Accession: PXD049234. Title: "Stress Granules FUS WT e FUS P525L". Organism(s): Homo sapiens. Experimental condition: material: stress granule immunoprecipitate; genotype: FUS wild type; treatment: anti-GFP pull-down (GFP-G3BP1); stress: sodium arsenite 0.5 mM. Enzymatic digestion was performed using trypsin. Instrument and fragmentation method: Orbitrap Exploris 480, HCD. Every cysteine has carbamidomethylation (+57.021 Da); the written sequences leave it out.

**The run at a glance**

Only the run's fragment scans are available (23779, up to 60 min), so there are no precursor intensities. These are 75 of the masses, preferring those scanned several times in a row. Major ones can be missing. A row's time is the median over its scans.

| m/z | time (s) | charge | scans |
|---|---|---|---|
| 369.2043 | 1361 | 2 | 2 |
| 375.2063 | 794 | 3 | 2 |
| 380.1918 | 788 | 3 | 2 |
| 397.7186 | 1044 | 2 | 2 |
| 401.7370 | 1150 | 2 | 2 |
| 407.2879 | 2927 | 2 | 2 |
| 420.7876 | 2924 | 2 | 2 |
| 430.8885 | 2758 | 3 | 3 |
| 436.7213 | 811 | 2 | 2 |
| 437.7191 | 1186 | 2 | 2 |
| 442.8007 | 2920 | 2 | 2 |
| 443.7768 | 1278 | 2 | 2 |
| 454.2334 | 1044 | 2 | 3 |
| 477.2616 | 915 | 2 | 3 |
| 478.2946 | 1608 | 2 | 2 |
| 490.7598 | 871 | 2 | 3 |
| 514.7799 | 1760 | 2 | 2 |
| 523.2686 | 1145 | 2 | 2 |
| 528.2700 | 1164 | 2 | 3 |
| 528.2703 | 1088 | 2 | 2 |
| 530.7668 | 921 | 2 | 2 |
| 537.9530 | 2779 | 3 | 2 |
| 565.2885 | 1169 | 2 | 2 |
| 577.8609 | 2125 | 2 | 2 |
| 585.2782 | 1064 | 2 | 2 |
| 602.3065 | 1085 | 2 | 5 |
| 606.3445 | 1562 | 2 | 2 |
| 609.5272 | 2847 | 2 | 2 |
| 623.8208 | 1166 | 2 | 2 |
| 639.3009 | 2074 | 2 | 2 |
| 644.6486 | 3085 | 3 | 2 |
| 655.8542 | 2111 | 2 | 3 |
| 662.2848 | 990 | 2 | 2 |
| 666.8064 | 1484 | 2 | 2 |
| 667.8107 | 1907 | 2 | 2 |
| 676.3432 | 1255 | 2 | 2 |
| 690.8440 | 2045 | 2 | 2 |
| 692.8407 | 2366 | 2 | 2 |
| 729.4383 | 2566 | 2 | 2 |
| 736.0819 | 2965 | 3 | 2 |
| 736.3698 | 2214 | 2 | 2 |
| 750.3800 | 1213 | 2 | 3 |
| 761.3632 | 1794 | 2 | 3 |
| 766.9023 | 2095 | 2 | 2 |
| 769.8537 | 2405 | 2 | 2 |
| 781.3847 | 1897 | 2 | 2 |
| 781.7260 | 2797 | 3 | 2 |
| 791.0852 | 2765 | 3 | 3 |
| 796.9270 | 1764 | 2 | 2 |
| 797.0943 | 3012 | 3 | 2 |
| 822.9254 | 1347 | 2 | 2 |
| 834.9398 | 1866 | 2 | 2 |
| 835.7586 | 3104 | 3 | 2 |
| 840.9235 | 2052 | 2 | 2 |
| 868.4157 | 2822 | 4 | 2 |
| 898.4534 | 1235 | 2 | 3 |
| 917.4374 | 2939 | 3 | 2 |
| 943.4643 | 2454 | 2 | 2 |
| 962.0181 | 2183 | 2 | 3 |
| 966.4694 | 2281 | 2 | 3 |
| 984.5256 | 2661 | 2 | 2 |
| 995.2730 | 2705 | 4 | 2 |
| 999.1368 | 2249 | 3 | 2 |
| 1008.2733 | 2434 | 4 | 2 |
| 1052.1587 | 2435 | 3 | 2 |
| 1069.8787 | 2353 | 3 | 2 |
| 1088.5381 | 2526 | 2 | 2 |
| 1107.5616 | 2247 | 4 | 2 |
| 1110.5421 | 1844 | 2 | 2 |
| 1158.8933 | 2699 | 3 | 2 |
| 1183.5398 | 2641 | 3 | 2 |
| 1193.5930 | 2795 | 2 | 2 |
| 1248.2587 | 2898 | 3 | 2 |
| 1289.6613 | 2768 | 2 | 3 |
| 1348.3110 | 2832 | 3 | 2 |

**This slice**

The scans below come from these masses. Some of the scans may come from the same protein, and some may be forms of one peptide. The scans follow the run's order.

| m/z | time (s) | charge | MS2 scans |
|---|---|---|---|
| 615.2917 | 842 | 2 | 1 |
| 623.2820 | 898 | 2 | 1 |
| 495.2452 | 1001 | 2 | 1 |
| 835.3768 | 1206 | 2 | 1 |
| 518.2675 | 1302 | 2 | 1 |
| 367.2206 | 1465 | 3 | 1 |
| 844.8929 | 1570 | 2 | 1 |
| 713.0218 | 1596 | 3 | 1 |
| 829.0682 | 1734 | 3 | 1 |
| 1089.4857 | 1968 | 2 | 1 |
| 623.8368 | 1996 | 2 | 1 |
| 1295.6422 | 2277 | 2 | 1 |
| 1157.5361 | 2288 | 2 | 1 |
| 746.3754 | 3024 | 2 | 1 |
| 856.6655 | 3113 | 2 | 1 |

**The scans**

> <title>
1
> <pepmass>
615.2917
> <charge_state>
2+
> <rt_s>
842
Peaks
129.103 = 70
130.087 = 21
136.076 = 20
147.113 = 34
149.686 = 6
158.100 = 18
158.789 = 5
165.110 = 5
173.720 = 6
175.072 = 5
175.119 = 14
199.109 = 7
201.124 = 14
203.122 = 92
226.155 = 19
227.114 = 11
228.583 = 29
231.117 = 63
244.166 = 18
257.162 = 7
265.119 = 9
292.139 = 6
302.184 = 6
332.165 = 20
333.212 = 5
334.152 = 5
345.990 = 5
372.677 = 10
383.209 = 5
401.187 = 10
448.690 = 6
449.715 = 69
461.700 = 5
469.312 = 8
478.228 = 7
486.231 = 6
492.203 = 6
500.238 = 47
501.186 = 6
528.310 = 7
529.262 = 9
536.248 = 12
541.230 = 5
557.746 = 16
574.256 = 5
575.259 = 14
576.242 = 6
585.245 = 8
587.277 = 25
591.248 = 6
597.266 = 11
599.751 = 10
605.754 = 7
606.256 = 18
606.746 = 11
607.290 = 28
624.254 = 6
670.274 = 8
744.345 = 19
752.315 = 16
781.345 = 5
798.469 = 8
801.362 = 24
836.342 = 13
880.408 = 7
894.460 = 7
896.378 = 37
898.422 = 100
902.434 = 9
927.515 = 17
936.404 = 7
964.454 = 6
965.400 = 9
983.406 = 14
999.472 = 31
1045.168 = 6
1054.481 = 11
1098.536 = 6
Candidate: MVTPGHACTQK
Match confidence: 99%
Runners-up: -
Source protein: Fructose-bisphosphate aldolase A (ALDOA, P04075)
Fragment matches:
129.103,y1-H2O
130.087,y1-NH3
147.113,y1
199.109,int TP
201.124,int VT
203.122,a2
231.117,b2
257.162,y2-H2O
292.139,int PGH
332.165,b3
372.677,y6^2
401.187,y7^2
449.715,y8^2
500.238,y9^2
536.248,y4
607.290,y5
624.254,int PGHACT
744.345,y6
801.362,y7
880.408,y8-H2O
898.422,y8
999.472,y9
1098.536,y10

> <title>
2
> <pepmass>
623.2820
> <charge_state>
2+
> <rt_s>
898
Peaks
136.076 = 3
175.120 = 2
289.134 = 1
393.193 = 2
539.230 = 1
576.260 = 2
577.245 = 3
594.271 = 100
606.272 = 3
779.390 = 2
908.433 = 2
Candidate: no confident match

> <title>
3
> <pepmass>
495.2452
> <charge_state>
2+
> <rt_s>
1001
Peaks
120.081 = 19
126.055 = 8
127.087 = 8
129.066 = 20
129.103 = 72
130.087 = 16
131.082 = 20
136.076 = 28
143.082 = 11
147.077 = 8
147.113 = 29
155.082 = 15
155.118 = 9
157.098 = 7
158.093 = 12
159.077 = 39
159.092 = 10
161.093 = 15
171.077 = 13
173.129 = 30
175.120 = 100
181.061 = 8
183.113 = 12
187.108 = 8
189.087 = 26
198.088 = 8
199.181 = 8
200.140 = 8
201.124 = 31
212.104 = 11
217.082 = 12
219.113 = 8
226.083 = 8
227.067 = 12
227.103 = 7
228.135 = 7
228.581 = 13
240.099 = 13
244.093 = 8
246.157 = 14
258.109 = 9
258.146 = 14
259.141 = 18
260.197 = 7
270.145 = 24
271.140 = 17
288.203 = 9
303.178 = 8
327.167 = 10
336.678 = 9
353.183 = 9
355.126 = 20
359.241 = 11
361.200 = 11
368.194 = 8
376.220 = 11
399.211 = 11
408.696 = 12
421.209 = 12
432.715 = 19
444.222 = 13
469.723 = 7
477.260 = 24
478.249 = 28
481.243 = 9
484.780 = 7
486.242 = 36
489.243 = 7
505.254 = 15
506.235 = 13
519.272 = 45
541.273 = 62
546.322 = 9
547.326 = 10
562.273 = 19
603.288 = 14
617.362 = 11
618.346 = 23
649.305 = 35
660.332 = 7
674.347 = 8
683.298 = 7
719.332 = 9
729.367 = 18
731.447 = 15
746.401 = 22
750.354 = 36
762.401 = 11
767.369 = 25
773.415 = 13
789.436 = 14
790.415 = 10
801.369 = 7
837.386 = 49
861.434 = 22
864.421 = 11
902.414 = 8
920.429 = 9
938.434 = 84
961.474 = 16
Candidate: QDQVCIAR
Match confidence: 99%
Runners-up: -
Source protein: Eukaryotic peptide chain release factor GTP-binding subunit ERF3A (GSPT1, P15170) (or a close relative)
Fragment matches:
158.093,y1-NH3
175.120,y1
226.083,b2-H2O
227.067,b2-NH3
244.093,b2
246.157,y2
355.126,b3-NH3
359.241,y3
486.242,precursor-H2O^2
519.272,y4
618.346,y5
729.367,y6-NH3
746.401,y6
861.434,y7

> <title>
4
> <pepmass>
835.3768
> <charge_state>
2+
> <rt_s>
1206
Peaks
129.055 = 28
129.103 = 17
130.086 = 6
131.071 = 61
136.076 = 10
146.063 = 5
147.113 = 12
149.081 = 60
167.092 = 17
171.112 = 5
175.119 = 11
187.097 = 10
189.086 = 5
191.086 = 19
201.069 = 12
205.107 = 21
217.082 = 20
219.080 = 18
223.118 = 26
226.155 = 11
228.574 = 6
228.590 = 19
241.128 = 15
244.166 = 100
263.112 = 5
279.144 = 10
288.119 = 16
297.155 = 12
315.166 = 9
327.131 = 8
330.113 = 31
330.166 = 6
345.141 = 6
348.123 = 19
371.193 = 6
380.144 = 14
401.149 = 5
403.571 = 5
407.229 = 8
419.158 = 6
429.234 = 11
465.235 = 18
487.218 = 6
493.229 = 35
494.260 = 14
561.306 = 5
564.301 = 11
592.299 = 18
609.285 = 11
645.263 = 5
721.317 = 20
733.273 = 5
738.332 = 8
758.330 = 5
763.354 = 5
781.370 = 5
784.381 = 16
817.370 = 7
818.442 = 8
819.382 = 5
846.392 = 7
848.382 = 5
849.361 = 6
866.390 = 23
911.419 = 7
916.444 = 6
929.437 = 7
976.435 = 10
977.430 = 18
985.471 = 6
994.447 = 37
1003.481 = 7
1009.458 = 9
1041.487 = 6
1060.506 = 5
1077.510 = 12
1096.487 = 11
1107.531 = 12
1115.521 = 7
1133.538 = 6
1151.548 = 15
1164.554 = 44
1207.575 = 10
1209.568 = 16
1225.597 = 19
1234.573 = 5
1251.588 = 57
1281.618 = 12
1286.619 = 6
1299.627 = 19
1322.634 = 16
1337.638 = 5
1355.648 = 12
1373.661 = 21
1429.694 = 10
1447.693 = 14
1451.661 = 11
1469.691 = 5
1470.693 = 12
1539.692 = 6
Candidate: MSEASGIQQEDSYPK
Match confidence: 90%
Runners-up: -
Source protein: Centrosomal protein CEP57L1 (CEP57L1, Q8IYX8)
Fragment matches:
129.103,y1-H2O
130.086,y1-NH3
136.076,imm Y
147.113,y1
191.086,a2
201.069,b2-H2O
219.080,b2
226.155,y2-H2O
244.166,y2
288.119,int SEA
330.113,b3-H2O
345.141,int EASG
348.123,b3
401.149,b4-H2O
407.229,y3
419.158,b4
494.260,y4
609.285,y5
738.332,y6
848.382,y7-H2O
849.361,y7-NH3
866.390,y7
976.435,y8-H2O
977.430,y8-NH3
994.447,y8
1107.531,y9
1164.554,y10
1234.573,y11-NH3
1251.588,y11
1322.634,y12
1451.661,y13

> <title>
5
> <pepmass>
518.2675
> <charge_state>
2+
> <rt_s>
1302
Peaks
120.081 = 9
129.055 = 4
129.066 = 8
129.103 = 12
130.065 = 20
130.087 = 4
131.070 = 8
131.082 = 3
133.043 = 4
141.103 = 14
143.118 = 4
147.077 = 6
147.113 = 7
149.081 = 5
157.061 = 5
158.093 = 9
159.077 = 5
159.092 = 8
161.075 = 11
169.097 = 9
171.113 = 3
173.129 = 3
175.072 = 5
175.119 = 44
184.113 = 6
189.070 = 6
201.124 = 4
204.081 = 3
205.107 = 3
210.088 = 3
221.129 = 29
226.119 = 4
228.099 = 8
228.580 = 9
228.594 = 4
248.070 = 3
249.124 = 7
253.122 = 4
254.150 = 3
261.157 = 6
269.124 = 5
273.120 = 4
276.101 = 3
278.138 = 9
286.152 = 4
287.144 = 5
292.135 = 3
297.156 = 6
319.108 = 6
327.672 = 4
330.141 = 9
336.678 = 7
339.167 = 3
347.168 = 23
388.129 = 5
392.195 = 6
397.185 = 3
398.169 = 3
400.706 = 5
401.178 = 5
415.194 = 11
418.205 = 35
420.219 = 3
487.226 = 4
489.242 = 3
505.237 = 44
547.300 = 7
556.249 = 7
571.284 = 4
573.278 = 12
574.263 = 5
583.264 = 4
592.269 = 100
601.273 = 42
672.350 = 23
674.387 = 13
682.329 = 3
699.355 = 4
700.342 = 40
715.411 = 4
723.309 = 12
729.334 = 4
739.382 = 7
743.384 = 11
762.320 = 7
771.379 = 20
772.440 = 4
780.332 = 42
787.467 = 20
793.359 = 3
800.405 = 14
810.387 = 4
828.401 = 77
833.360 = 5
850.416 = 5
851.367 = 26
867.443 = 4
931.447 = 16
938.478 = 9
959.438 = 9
Candidate: PAQSFLMNK
Match confidence: 70%
Runners-up: -
Source protein: Eukaryotic translation initiation factor 4 gamma 2 (EIF4G2, P78344), if the peptide is right
Fragment matches:
120.081,imm F
129.103,y1-H2O
130.087,y1-NH3
141.103,a2
147.113,y1
169.097,b2
261.157,y2
297.156,b3
392.195,y3
739.382,y6
850.416,y7-NH3
867.443,y7
938.478,y8

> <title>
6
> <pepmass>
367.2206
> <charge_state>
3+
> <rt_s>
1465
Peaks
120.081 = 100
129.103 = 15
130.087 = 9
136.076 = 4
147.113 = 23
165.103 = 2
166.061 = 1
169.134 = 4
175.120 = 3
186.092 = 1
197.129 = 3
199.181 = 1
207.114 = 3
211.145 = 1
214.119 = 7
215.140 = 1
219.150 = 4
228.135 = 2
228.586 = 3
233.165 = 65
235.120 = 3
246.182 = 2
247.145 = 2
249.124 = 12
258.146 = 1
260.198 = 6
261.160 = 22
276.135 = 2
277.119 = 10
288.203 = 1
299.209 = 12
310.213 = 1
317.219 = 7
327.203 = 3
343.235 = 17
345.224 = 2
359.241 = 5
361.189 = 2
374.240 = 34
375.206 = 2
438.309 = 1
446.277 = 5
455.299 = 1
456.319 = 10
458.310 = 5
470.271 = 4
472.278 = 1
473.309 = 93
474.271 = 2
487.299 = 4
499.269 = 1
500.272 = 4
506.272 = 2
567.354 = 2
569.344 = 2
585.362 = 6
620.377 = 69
Candidate: KEELLQALR
Match confidence: 90%
Runners-up: -
Source protein: Exonuclease 3'-5' domain-containing protein 2 (EXD2, Q9NVH0)
Fragment matches:
175.120,y1
258.146,b2
288.203,y2
359.241,y3
470.271,y4-NH3
472.278,a4
487.299,y4
500.272,b4

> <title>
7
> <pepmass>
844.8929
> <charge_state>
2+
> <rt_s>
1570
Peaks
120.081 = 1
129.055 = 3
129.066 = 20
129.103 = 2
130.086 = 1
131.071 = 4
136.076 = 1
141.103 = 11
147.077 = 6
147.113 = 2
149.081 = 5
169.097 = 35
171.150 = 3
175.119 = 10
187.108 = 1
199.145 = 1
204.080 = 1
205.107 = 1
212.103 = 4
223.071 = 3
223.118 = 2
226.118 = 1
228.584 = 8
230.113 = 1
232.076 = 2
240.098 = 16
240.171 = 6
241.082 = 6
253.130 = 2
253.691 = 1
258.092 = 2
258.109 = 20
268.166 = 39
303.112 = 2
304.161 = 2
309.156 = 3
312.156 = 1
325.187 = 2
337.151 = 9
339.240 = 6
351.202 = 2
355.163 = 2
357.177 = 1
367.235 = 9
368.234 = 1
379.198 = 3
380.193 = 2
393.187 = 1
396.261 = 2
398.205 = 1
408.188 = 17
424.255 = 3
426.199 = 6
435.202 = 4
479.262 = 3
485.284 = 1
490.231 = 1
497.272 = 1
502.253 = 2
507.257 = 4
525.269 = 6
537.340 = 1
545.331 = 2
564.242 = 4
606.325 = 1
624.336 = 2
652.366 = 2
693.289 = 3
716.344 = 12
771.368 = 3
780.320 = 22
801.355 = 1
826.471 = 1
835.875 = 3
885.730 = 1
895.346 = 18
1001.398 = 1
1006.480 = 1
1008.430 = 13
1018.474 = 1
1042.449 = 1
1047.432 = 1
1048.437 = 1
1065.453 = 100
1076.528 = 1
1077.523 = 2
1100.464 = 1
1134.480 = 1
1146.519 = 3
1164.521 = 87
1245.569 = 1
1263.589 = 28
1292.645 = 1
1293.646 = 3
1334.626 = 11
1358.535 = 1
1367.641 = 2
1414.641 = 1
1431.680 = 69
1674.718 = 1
Candidate: EQPAVVGLDSEEMER
Match confidence: 99%
Runners-up: -
Source protein: mRNA-decapping enzyme 1A (DCP1A, Q9NPI6)
Fragment matches:
141.103,int PA-CO
169.097,int PA
171.150,int VV-CO
175.119,y1
199.145,int VV
226.118,int QP
230.113,a2
240.098,b2-H2O
241.082,b2-NH3
258.109,b2
268.166,int PAV
304.161,y2
337.151,b3-H2O
355.163,b3
367.235,int PAVV
398.205,a4
408.188,b4-H2O
424.255,int PAVVG
426.199,b4
435.202,y3
497.272,a5
507.257,b5-H2O
525.269,b5
537.340,int PAVVGL
564.242,y4
606.325,b6-H2O
624.336,b6
693.289,y5
716.344,y13^2
771.368,y14-H2O^2
780.320,y6
895.346,y7
1008.430,y8
1065.453,y9
1146.519,y10-H2O
1164.521,y10
1245.569,y11-H2O
1263.589,y11
1334.626,y12
1414.641,y13-NH3
1431.680,y13

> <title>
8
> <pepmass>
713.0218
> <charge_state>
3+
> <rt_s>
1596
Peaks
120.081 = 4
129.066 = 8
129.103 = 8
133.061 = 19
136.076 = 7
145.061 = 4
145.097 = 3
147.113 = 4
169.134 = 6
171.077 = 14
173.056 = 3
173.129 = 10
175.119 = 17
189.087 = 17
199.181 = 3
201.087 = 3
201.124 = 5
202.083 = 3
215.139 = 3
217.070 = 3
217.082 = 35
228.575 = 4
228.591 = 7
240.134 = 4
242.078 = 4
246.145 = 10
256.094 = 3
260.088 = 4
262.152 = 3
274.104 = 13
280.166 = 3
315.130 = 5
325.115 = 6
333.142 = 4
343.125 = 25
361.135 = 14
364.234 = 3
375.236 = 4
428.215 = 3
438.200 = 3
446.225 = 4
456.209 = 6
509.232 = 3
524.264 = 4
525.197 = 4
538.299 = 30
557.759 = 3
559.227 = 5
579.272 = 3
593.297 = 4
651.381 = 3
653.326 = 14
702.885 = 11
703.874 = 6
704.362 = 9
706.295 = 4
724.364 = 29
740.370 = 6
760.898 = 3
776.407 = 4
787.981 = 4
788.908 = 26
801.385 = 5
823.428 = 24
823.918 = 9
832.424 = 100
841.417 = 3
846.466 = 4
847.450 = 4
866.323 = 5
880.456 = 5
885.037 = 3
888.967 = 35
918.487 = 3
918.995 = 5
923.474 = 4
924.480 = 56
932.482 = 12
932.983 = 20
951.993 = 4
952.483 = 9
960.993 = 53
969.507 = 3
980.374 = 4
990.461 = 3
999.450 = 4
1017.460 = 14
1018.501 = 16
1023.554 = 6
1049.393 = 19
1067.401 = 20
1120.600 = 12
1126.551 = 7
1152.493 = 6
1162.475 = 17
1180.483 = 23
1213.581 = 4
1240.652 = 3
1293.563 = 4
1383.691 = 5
Candidate: TDGSISGDRQPVTVADYISR
Match confidence: 99%
Runners-up: -
Source protein: RNA-binding protein FXR2 (FXR2, P51116)
Fragment matches:
136.076,imm Y
145.061,int GS
173.056,int DG
173.129,int SI-CO
175.119,y1
189.087,a2
201.124,int SI
217.082,b2
242.078,int DGS-H2O
256.094,b3-H2O
260.088,int DGS
262.152,y2
274.104,b3
333.142,a4
343.125,b4-H2O
361.135,b4
375.236,y3
456.209,b5-H2O
509.232,b10^2
538.299,y4
557.759,b11^2
653.326,y5
702.885,y12^2
724.364,y6
788.908,y14^2
823.428,y7
823.918,y15-NH3^2
832.424,y15^2
880.456,y16-NH3^2
888.967,y16^2
923.474,y17-H2O^2
924.480,y8
932.482,y17^2
932.983,y17^2 iso1
951.993,y18-H2O^2
952.483,y18-NH3^2
960.993,y18^2
999.450,b10-H2O
1017.460,b10
1018.501,y19^2
1023.554,y9
1120.600,y10
1213.581,b12

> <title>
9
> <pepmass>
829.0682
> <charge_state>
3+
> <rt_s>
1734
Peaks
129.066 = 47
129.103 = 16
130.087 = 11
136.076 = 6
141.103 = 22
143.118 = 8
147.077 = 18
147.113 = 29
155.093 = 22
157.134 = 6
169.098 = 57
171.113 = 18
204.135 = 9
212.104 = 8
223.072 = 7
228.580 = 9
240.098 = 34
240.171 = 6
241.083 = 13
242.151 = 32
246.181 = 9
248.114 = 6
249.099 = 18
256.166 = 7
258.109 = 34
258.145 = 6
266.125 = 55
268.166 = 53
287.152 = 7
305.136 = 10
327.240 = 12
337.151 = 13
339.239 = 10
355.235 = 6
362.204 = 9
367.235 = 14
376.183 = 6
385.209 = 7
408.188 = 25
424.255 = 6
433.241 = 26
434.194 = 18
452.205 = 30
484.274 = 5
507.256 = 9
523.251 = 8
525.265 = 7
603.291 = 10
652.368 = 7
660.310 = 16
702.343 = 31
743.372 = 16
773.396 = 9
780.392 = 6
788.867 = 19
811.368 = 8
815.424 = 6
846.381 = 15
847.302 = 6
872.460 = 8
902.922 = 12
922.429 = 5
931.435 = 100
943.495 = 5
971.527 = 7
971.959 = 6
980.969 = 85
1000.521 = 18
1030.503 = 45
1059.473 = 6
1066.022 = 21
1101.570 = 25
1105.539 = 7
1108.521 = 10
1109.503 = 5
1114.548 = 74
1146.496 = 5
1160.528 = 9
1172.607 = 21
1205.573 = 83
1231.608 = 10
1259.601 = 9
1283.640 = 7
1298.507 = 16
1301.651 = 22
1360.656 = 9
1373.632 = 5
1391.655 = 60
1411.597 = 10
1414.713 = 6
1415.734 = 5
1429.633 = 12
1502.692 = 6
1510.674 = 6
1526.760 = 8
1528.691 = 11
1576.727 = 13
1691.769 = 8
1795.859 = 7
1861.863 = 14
Against scan 7, the neutral mass is about 796.41 Da heavier. Shared peaks include that scan's b2 and b5. Shifted by that mass: that scan's y1 to 971.527 (y9 here), y3 to 1231.608 (y11 here), y4 to 1360.656 (y12 here), y6 to 1576.727 (y14 here), y7 to 1691.769 (y15 here).
Candidate: EQPAVVGLDSEEMERLPGDASQK
Match confidence: 99%
Runners-up: -
Source protein: mRNA-decapping enzyme 1A (DCP1A, Q9NPI6)
Fragment matches:
129.103,y1-H2O
130.087,y1-NH3
141.103,int PA-CO
143.118,int AV-CO
147.113,y1
169.098,int PA
171.113,int AV
240.098,b2-H2O
241.083,b2-NH3
256.166,int VVG
258.109,b2
258.145,y2-NH3
266.125,y5-NH3^2
268.166,int PAV
337.151,b3-H2O
362.204,y3
367.235,int PAVV
385.209,int VGLD
408.188,b4-H2O
424.255,int PAVVG
433.241,y4
507.256,b5-H2O
525.265,b5
702.343,y7
743.372,y21^3
788.867,y14^2
815.424,y8
846.381,y15^2
902.922,y16^2
922.429,y17-H2O^2
931.435,y17^2
971.527,y9
971.959,y18-H2O^2
980.969,y18^2
1030.503,y19^2
1066.022,y20^2
1105.539,y21-H2O^2
1108.521,b11-NH3
1114.548,y21^2
1231.608,y11
1360.656,y12
1576.727,y14
1691.769,y15
1861.863,y17
Probably co-isolated: HQWPSEEASMDLVK/2 at m/z 828.89, with y2 246.181, b3 452.205, y11 1205.573, b11 1298.507, y12 1391.655, b12 1411.597, b13 1510.674

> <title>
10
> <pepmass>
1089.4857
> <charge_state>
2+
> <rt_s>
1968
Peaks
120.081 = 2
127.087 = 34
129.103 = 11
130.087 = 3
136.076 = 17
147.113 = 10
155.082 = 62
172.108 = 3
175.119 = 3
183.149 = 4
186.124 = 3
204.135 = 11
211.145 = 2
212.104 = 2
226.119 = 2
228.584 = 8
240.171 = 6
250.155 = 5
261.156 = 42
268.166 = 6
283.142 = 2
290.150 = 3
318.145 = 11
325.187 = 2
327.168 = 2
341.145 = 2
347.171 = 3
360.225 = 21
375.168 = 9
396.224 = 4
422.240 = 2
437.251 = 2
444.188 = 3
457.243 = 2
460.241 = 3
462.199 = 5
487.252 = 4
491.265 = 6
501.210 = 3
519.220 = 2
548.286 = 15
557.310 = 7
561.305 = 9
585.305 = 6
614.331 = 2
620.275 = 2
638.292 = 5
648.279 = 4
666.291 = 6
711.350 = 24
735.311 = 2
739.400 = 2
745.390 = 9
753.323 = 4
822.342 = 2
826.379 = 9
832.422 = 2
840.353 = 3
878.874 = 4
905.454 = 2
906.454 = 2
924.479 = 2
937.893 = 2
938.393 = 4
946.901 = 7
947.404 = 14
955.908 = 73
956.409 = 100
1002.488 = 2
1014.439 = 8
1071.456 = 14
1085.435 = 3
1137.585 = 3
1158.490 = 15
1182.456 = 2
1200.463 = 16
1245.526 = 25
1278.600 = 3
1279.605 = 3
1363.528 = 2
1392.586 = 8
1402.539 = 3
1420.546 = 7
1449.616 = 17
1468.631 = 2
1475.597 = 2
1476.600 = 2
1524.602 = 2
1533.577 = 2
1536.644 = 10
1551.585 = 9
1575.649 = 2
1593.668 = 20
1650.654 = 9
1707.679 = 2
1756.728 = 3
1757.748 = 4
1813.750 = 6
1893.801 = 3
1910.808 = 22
Candidate: GPIPGYGSGFSSGGMDYGMVGGK
Match confidence: 99%
Runners-up: -
Source protein: Trinucleotide repeat-containing gene 6B protein (TNRC6B, Q9UPQ9)
Fragment matches:
120.081,imm F
127.087,a2
129.103,y1-H2O
130.087,y1-NH3
136.076,imm Y
147.113,y1
155.082,b2
183.149,int PI-CO
186.124,y2-H2O
204.135,y2
211.145,int PI
240.171,a3
250.155,b3-H2O
261.156,y3
268.166,b3
318.145,int PGY
360.225,y4
375.168,int PGYG
422.240,b5
462.199,int PGYGS
491.265,y5
519.220,int PGYGSG
548.286,y6
557.310,a6
585.305,b6
711.350,y7
826.379,y8
878.874,y18^2
946.901,y20-H2O^2
947.404,y20-H2O^2 iso1
955.908,y20^2
956.409,y20^2 iso1
1014.439,y10
1071.456,y11
1158.490,y12
1245.526,y13
1392.586,y14
1449.616,y15
1536.644,y16
1575.649,y17-H2O
1593.668,y17
1756.728,y18
1813.750,y19
1910.808,y20

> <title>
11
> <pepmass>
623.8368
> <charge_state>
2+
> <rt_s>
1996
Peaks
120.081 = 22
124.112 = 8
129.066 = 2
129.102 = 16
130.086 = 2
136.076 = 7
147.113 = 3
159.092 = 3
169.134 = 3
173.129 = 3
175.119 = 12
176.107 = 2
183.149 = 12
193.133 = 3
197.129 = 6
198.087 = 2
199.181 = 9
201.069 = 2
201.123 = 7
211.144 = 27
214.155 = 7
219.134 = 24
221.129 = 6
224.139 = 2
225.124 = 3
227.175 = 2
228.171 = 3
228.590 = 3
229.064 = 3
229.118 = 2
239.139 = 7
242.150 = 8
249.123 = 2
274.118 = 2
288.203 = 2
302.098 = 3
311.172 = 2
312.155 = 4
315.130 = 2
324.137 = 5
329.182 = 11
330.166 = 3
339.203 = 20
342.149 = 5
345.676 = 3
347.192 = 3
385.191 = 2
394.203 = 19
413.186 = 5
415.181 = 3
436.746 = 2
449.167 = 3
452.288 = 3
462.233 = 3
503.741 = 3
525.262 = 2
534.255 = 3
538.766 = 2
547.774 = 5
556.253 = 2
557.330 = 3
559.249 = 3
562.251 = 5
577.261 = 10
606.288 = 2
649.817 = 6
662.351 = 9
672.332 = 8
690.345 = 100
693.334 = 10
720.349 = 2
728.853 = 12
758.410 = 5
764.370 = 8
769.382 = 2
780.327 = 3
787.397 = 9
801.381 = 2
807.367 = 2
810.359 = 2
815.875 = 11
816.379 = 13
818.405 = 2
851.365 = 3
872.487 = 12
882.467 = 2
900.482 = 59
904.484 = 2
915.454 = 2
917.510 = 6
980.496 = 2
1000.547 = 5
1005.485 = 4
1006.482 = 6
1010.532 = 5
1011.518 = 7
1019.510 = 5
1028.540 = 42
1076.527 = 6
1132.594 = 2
Candidate: KFGEDLPIQLS
Match confidence: 99%
Runners-up: -
Source protein: Exonuclease 3'-5' domain-containing protein 2 (EXD2, Q9NVH0)
Fragment matches:
120.081,imm F
183.149,int LP-CO
201.123,y2-H2O
211.144,int LP
214.155,int IQ-CO
219.134,y2
229.118,int DL
242.150,int IQ
302.098,int GED
329.182,y3-H2O
330.166,y3-NH3
339.203,int PIQ
345.676,b6^2
347.192,y3
394.203,b7^2
415.181,int GEDL
449.167,int FGED
452.288,int LPIQ
462.233,b4
557.330,y5
559.249,b5-H2O
577.261,b5
662.351,a6
672.332,b6-H2O
690.345,b6
769.382,b7-H2O
787.397,b7
872.487,a8
882.467,b8-H2O
900.482,b8
1000.547,a9
1010.532,b9-H2O
1011.518,b9-NH3
1028.540,b9

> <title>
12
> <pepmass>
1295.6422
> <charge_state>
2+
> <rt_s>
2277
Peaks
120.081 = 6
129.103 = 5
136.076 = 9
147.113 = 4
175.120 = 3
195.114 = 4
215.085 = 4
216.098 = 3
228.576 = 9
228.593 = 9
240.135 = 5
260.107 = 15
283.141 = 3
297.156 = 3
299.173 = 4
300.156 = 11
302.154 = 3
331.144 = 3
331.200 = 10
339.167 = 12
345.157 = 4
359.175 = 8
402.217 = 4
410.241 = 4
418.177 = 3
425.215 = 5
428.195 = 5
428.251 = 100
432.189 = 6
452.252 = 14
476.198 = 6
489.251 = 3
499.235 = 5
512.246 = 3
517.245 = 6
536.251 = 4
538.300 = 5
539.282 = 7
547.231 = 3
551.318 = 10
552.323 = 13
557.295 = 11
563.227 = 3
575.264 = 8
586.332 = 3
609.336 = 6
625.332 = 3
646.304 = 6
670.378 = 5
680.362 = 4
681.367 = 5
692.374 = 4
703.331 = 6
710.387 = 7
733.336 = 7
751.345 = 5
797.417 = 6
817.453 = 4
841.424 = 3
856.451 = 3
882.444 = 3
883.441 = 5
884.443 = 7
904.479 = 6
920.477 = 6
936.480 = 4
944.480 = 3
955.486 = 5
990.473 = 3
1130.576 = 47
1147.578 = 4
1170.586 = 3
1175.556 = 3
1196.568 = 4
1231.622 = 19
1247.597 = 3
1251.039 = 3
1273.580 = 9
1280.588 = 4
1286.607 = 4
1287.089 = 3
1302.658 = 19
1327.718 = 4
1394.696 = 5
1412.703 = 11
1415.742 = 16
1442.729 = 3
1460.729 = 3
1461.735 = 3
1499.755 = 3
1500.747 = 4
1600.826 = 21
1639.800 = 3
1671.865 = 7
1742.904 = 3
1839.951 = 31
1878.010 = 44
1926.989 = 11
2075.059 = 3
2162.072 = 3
Candidate: GAMVASFSPAAGQLATPESFIEPPSK
Match confidence: 99%
Runners-up: -
Source protein: mRNA-decapping enzyme 1A (DCP1A, Q9NPI6)
Fragment matches:
120.081,imm F
129.103,y1-H2O
147.113,y1
195.114,int PP
240.135,int PAA
260.107,b3
297.156,int PAAG
299.173,int GQL
302.154,int AMV
331.200,y3
359.175,b4
410.241,y4-H2O
425.215,int PAAGQ
428.251,y4
489.251,a6
499.235,b6-H2O
517.245,b6
538.300,int PAAGQL
539.282,y5-H2O
557.295,y5
646.304,b7-H2O
670.378,y6
703.331,int PESFIE
733.336,b8-H2O
751.345,b8
817.453,y7
904.479,y8
920.477,y18^2
955.486,y19-NH3^2
990.473,b11
1130.576,y10
1175.556,b13
1231.622,y11
1302.658,y12
1415.742,y13
1460.729,b16
1461.735,b16 iso1
1600.826,y15
1671.865,y16
1742.904,y17
1839.951,y18
1926.989,y19

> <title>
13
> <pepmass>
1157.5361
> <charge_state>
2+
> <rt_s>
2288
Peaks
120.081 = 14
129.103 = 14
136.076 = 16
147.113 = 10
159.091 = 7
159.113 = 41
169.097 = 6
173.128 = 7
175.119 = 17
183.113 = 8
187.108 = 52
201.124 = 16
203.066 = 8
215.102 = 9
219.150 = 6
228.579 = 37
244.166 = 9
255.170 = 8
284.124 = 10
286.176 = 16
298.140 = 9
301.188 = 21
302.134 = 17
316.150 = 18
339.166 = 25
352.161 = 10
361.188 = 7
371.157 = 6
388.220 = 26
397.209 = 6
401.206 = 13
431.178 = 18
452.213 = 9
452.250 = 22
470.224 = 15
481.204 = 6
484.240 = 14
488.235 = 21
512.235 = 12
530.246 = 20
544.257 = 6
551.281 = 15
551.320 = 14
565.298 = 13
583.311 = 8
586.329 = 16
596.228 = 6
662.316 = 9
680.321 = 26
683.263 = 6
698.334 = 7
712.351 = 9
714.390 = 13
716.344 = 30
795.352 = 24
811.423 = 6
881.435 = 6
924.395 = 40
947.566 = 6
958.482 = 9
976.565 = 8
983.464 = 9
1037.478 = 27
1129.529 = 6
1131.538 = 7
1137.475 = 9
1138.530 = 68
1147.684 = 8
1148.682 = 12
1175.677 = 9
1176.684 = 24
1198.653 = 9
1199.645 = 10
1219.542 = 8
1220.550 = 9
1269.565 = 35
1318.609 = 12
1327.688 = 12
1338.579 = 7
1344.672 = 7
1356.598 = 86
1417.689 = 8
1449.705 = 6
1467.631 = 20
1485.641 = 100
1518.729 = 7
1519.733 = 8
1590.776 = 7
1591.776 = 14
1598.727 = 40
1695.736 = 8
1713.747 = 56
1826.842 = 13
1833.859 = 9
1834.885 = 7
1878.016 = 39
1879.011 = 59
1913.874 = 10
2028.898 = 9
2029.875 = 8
Candidate: SVVDSLDIESMTIEDEYSGPK
Match confidence: 99%
Runners-up: -
Source protein: Serine/threonine-protein phosphatase 5 (PPP5C, P53041)
Fragment matches:
129.103,y1-H2O
136.076,imm Y
147.113,y1
159.113,a2
169.097,b2-H2O
173.128,int SL-CO
183.113,int SL-H2O
187.108,b2
201.124,int SL
203.066,int DS
215.102,int VD
244.166,y2
284.124,int VDS-H2O
286.176,b3
298.140,int DSL-H2O
301.188,y3
302.134,int VDS
316.150,int DSL
388.220,y4
401.206,b4
431.178,int DSLD
470.224,b5-H2O
488.235,b5
551.281,y5
583.311,b6-H2O
662.316,y6-H2O
680.321,y6
698.334,b7-H2O
716.344,b7
795.352,y7
811.423,b8-H2O
924.395,y8
958.482,b9
1037.478,y9
1138.530,y10
1269.565,y11
1338.579,y12-H2O
1356.598,y12
1467.631,y13-H2O
1485.641,y13
1519.733,b14
1598.727,y14
1695.736,y15-H2O
1713.747,y15
1826.842,y16
1913.874,y17
2028.898,y18

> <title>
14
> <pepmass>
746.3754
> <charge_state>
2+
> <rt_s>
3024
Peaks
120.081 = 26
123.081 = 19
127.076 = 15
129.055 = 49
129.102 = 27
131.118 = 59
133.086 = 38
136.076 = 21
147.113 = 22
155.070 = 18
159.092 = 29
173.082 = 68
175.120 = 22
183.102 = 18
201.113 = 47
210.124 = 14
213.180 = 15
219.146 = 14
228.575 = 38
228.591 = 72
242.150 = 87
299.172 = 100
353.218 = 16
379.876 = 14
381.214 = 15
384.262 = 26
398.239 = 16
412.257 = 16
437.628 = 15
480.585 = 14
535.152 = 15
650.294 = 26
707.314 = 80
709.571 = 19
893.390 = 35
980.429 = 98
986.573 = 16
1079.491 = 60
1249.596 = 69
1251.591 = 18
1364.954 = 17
Candidate: unassigned

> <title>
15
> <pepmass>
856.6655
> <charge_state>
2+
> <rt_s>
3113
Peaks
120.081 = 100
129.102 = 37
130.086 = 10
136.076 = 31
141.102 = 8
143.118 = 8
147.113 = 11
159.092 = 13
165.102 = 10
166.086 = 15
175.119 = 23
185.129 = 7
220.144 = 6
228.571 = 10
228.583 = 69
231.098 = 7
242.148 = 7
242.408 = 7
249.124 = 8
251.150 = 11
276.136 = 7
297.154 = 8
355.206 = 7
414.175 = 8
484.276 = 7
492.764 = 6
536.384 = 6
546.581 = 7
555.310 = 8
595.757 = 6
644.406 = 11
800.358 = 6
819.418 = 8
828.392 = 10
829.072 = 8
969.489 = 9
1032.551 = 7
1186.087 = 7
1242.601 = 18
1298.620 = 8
Candidate: not identified

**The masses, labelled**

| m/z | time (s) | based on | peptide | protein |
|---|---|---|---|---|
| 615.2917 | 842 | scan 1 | MVTPGHACTQK | ALDOA |
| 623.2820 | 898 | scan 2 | no label | - |
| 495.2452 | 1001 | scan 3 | QDQVCIAR | GSPT1 (or a close relative) |
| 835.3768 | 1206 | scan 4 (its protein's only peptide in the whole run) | MSEASGIQQEDSYPK | CEP57L1 (rests on one peptide) |
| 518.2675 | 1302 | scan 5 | PAQSFLMNK (uncertain) | EIF4G2, if the peptide is right |
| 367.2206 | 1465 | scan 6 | KEELLQALR | EXD2 |
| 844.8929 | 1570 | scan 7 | EQPAVVGLDSEEMER | DCP1A |
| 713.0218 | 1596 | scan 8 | TDGSISGDRQPVTVADYISR | FXR2 |
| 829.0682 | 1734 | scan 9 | EQPAVVGLDSEEMERLPGDASQK | DCP1A |
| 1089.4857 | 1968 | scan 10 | GPIPGYGSGFSSGGMDYGMVGGK | TNRC6B |
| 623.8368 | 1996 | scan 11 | KFGEDLPIQLS | EXD2 |
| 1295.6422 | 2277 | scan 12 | GAMVASFSPAAGQLATPESFIEPPSK | DCP1A |
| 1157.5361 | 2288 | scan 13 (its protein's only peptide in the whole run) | SVVDSLDIESMTIEDEYSGPK | PPP5C (rests on one peptide) |
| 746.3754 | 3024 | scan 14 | no label | - |
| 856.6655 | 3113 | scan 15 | no label | - |

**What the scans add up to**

- Scans 6 and 11: 2 peptides of Exonuclease 3'-5' domain-containing protein 2 (EXD2, Q9NVH0). These scans cover residues 520-528 and 611-621 of its 621 residues.
- Scans 7, 9 and 12: 3 peptides of mRNA-decapping enzyme 1A (DCP1A, Q9NPI6). These scans cover residues 230-252 and 415-440 of its 582 residues.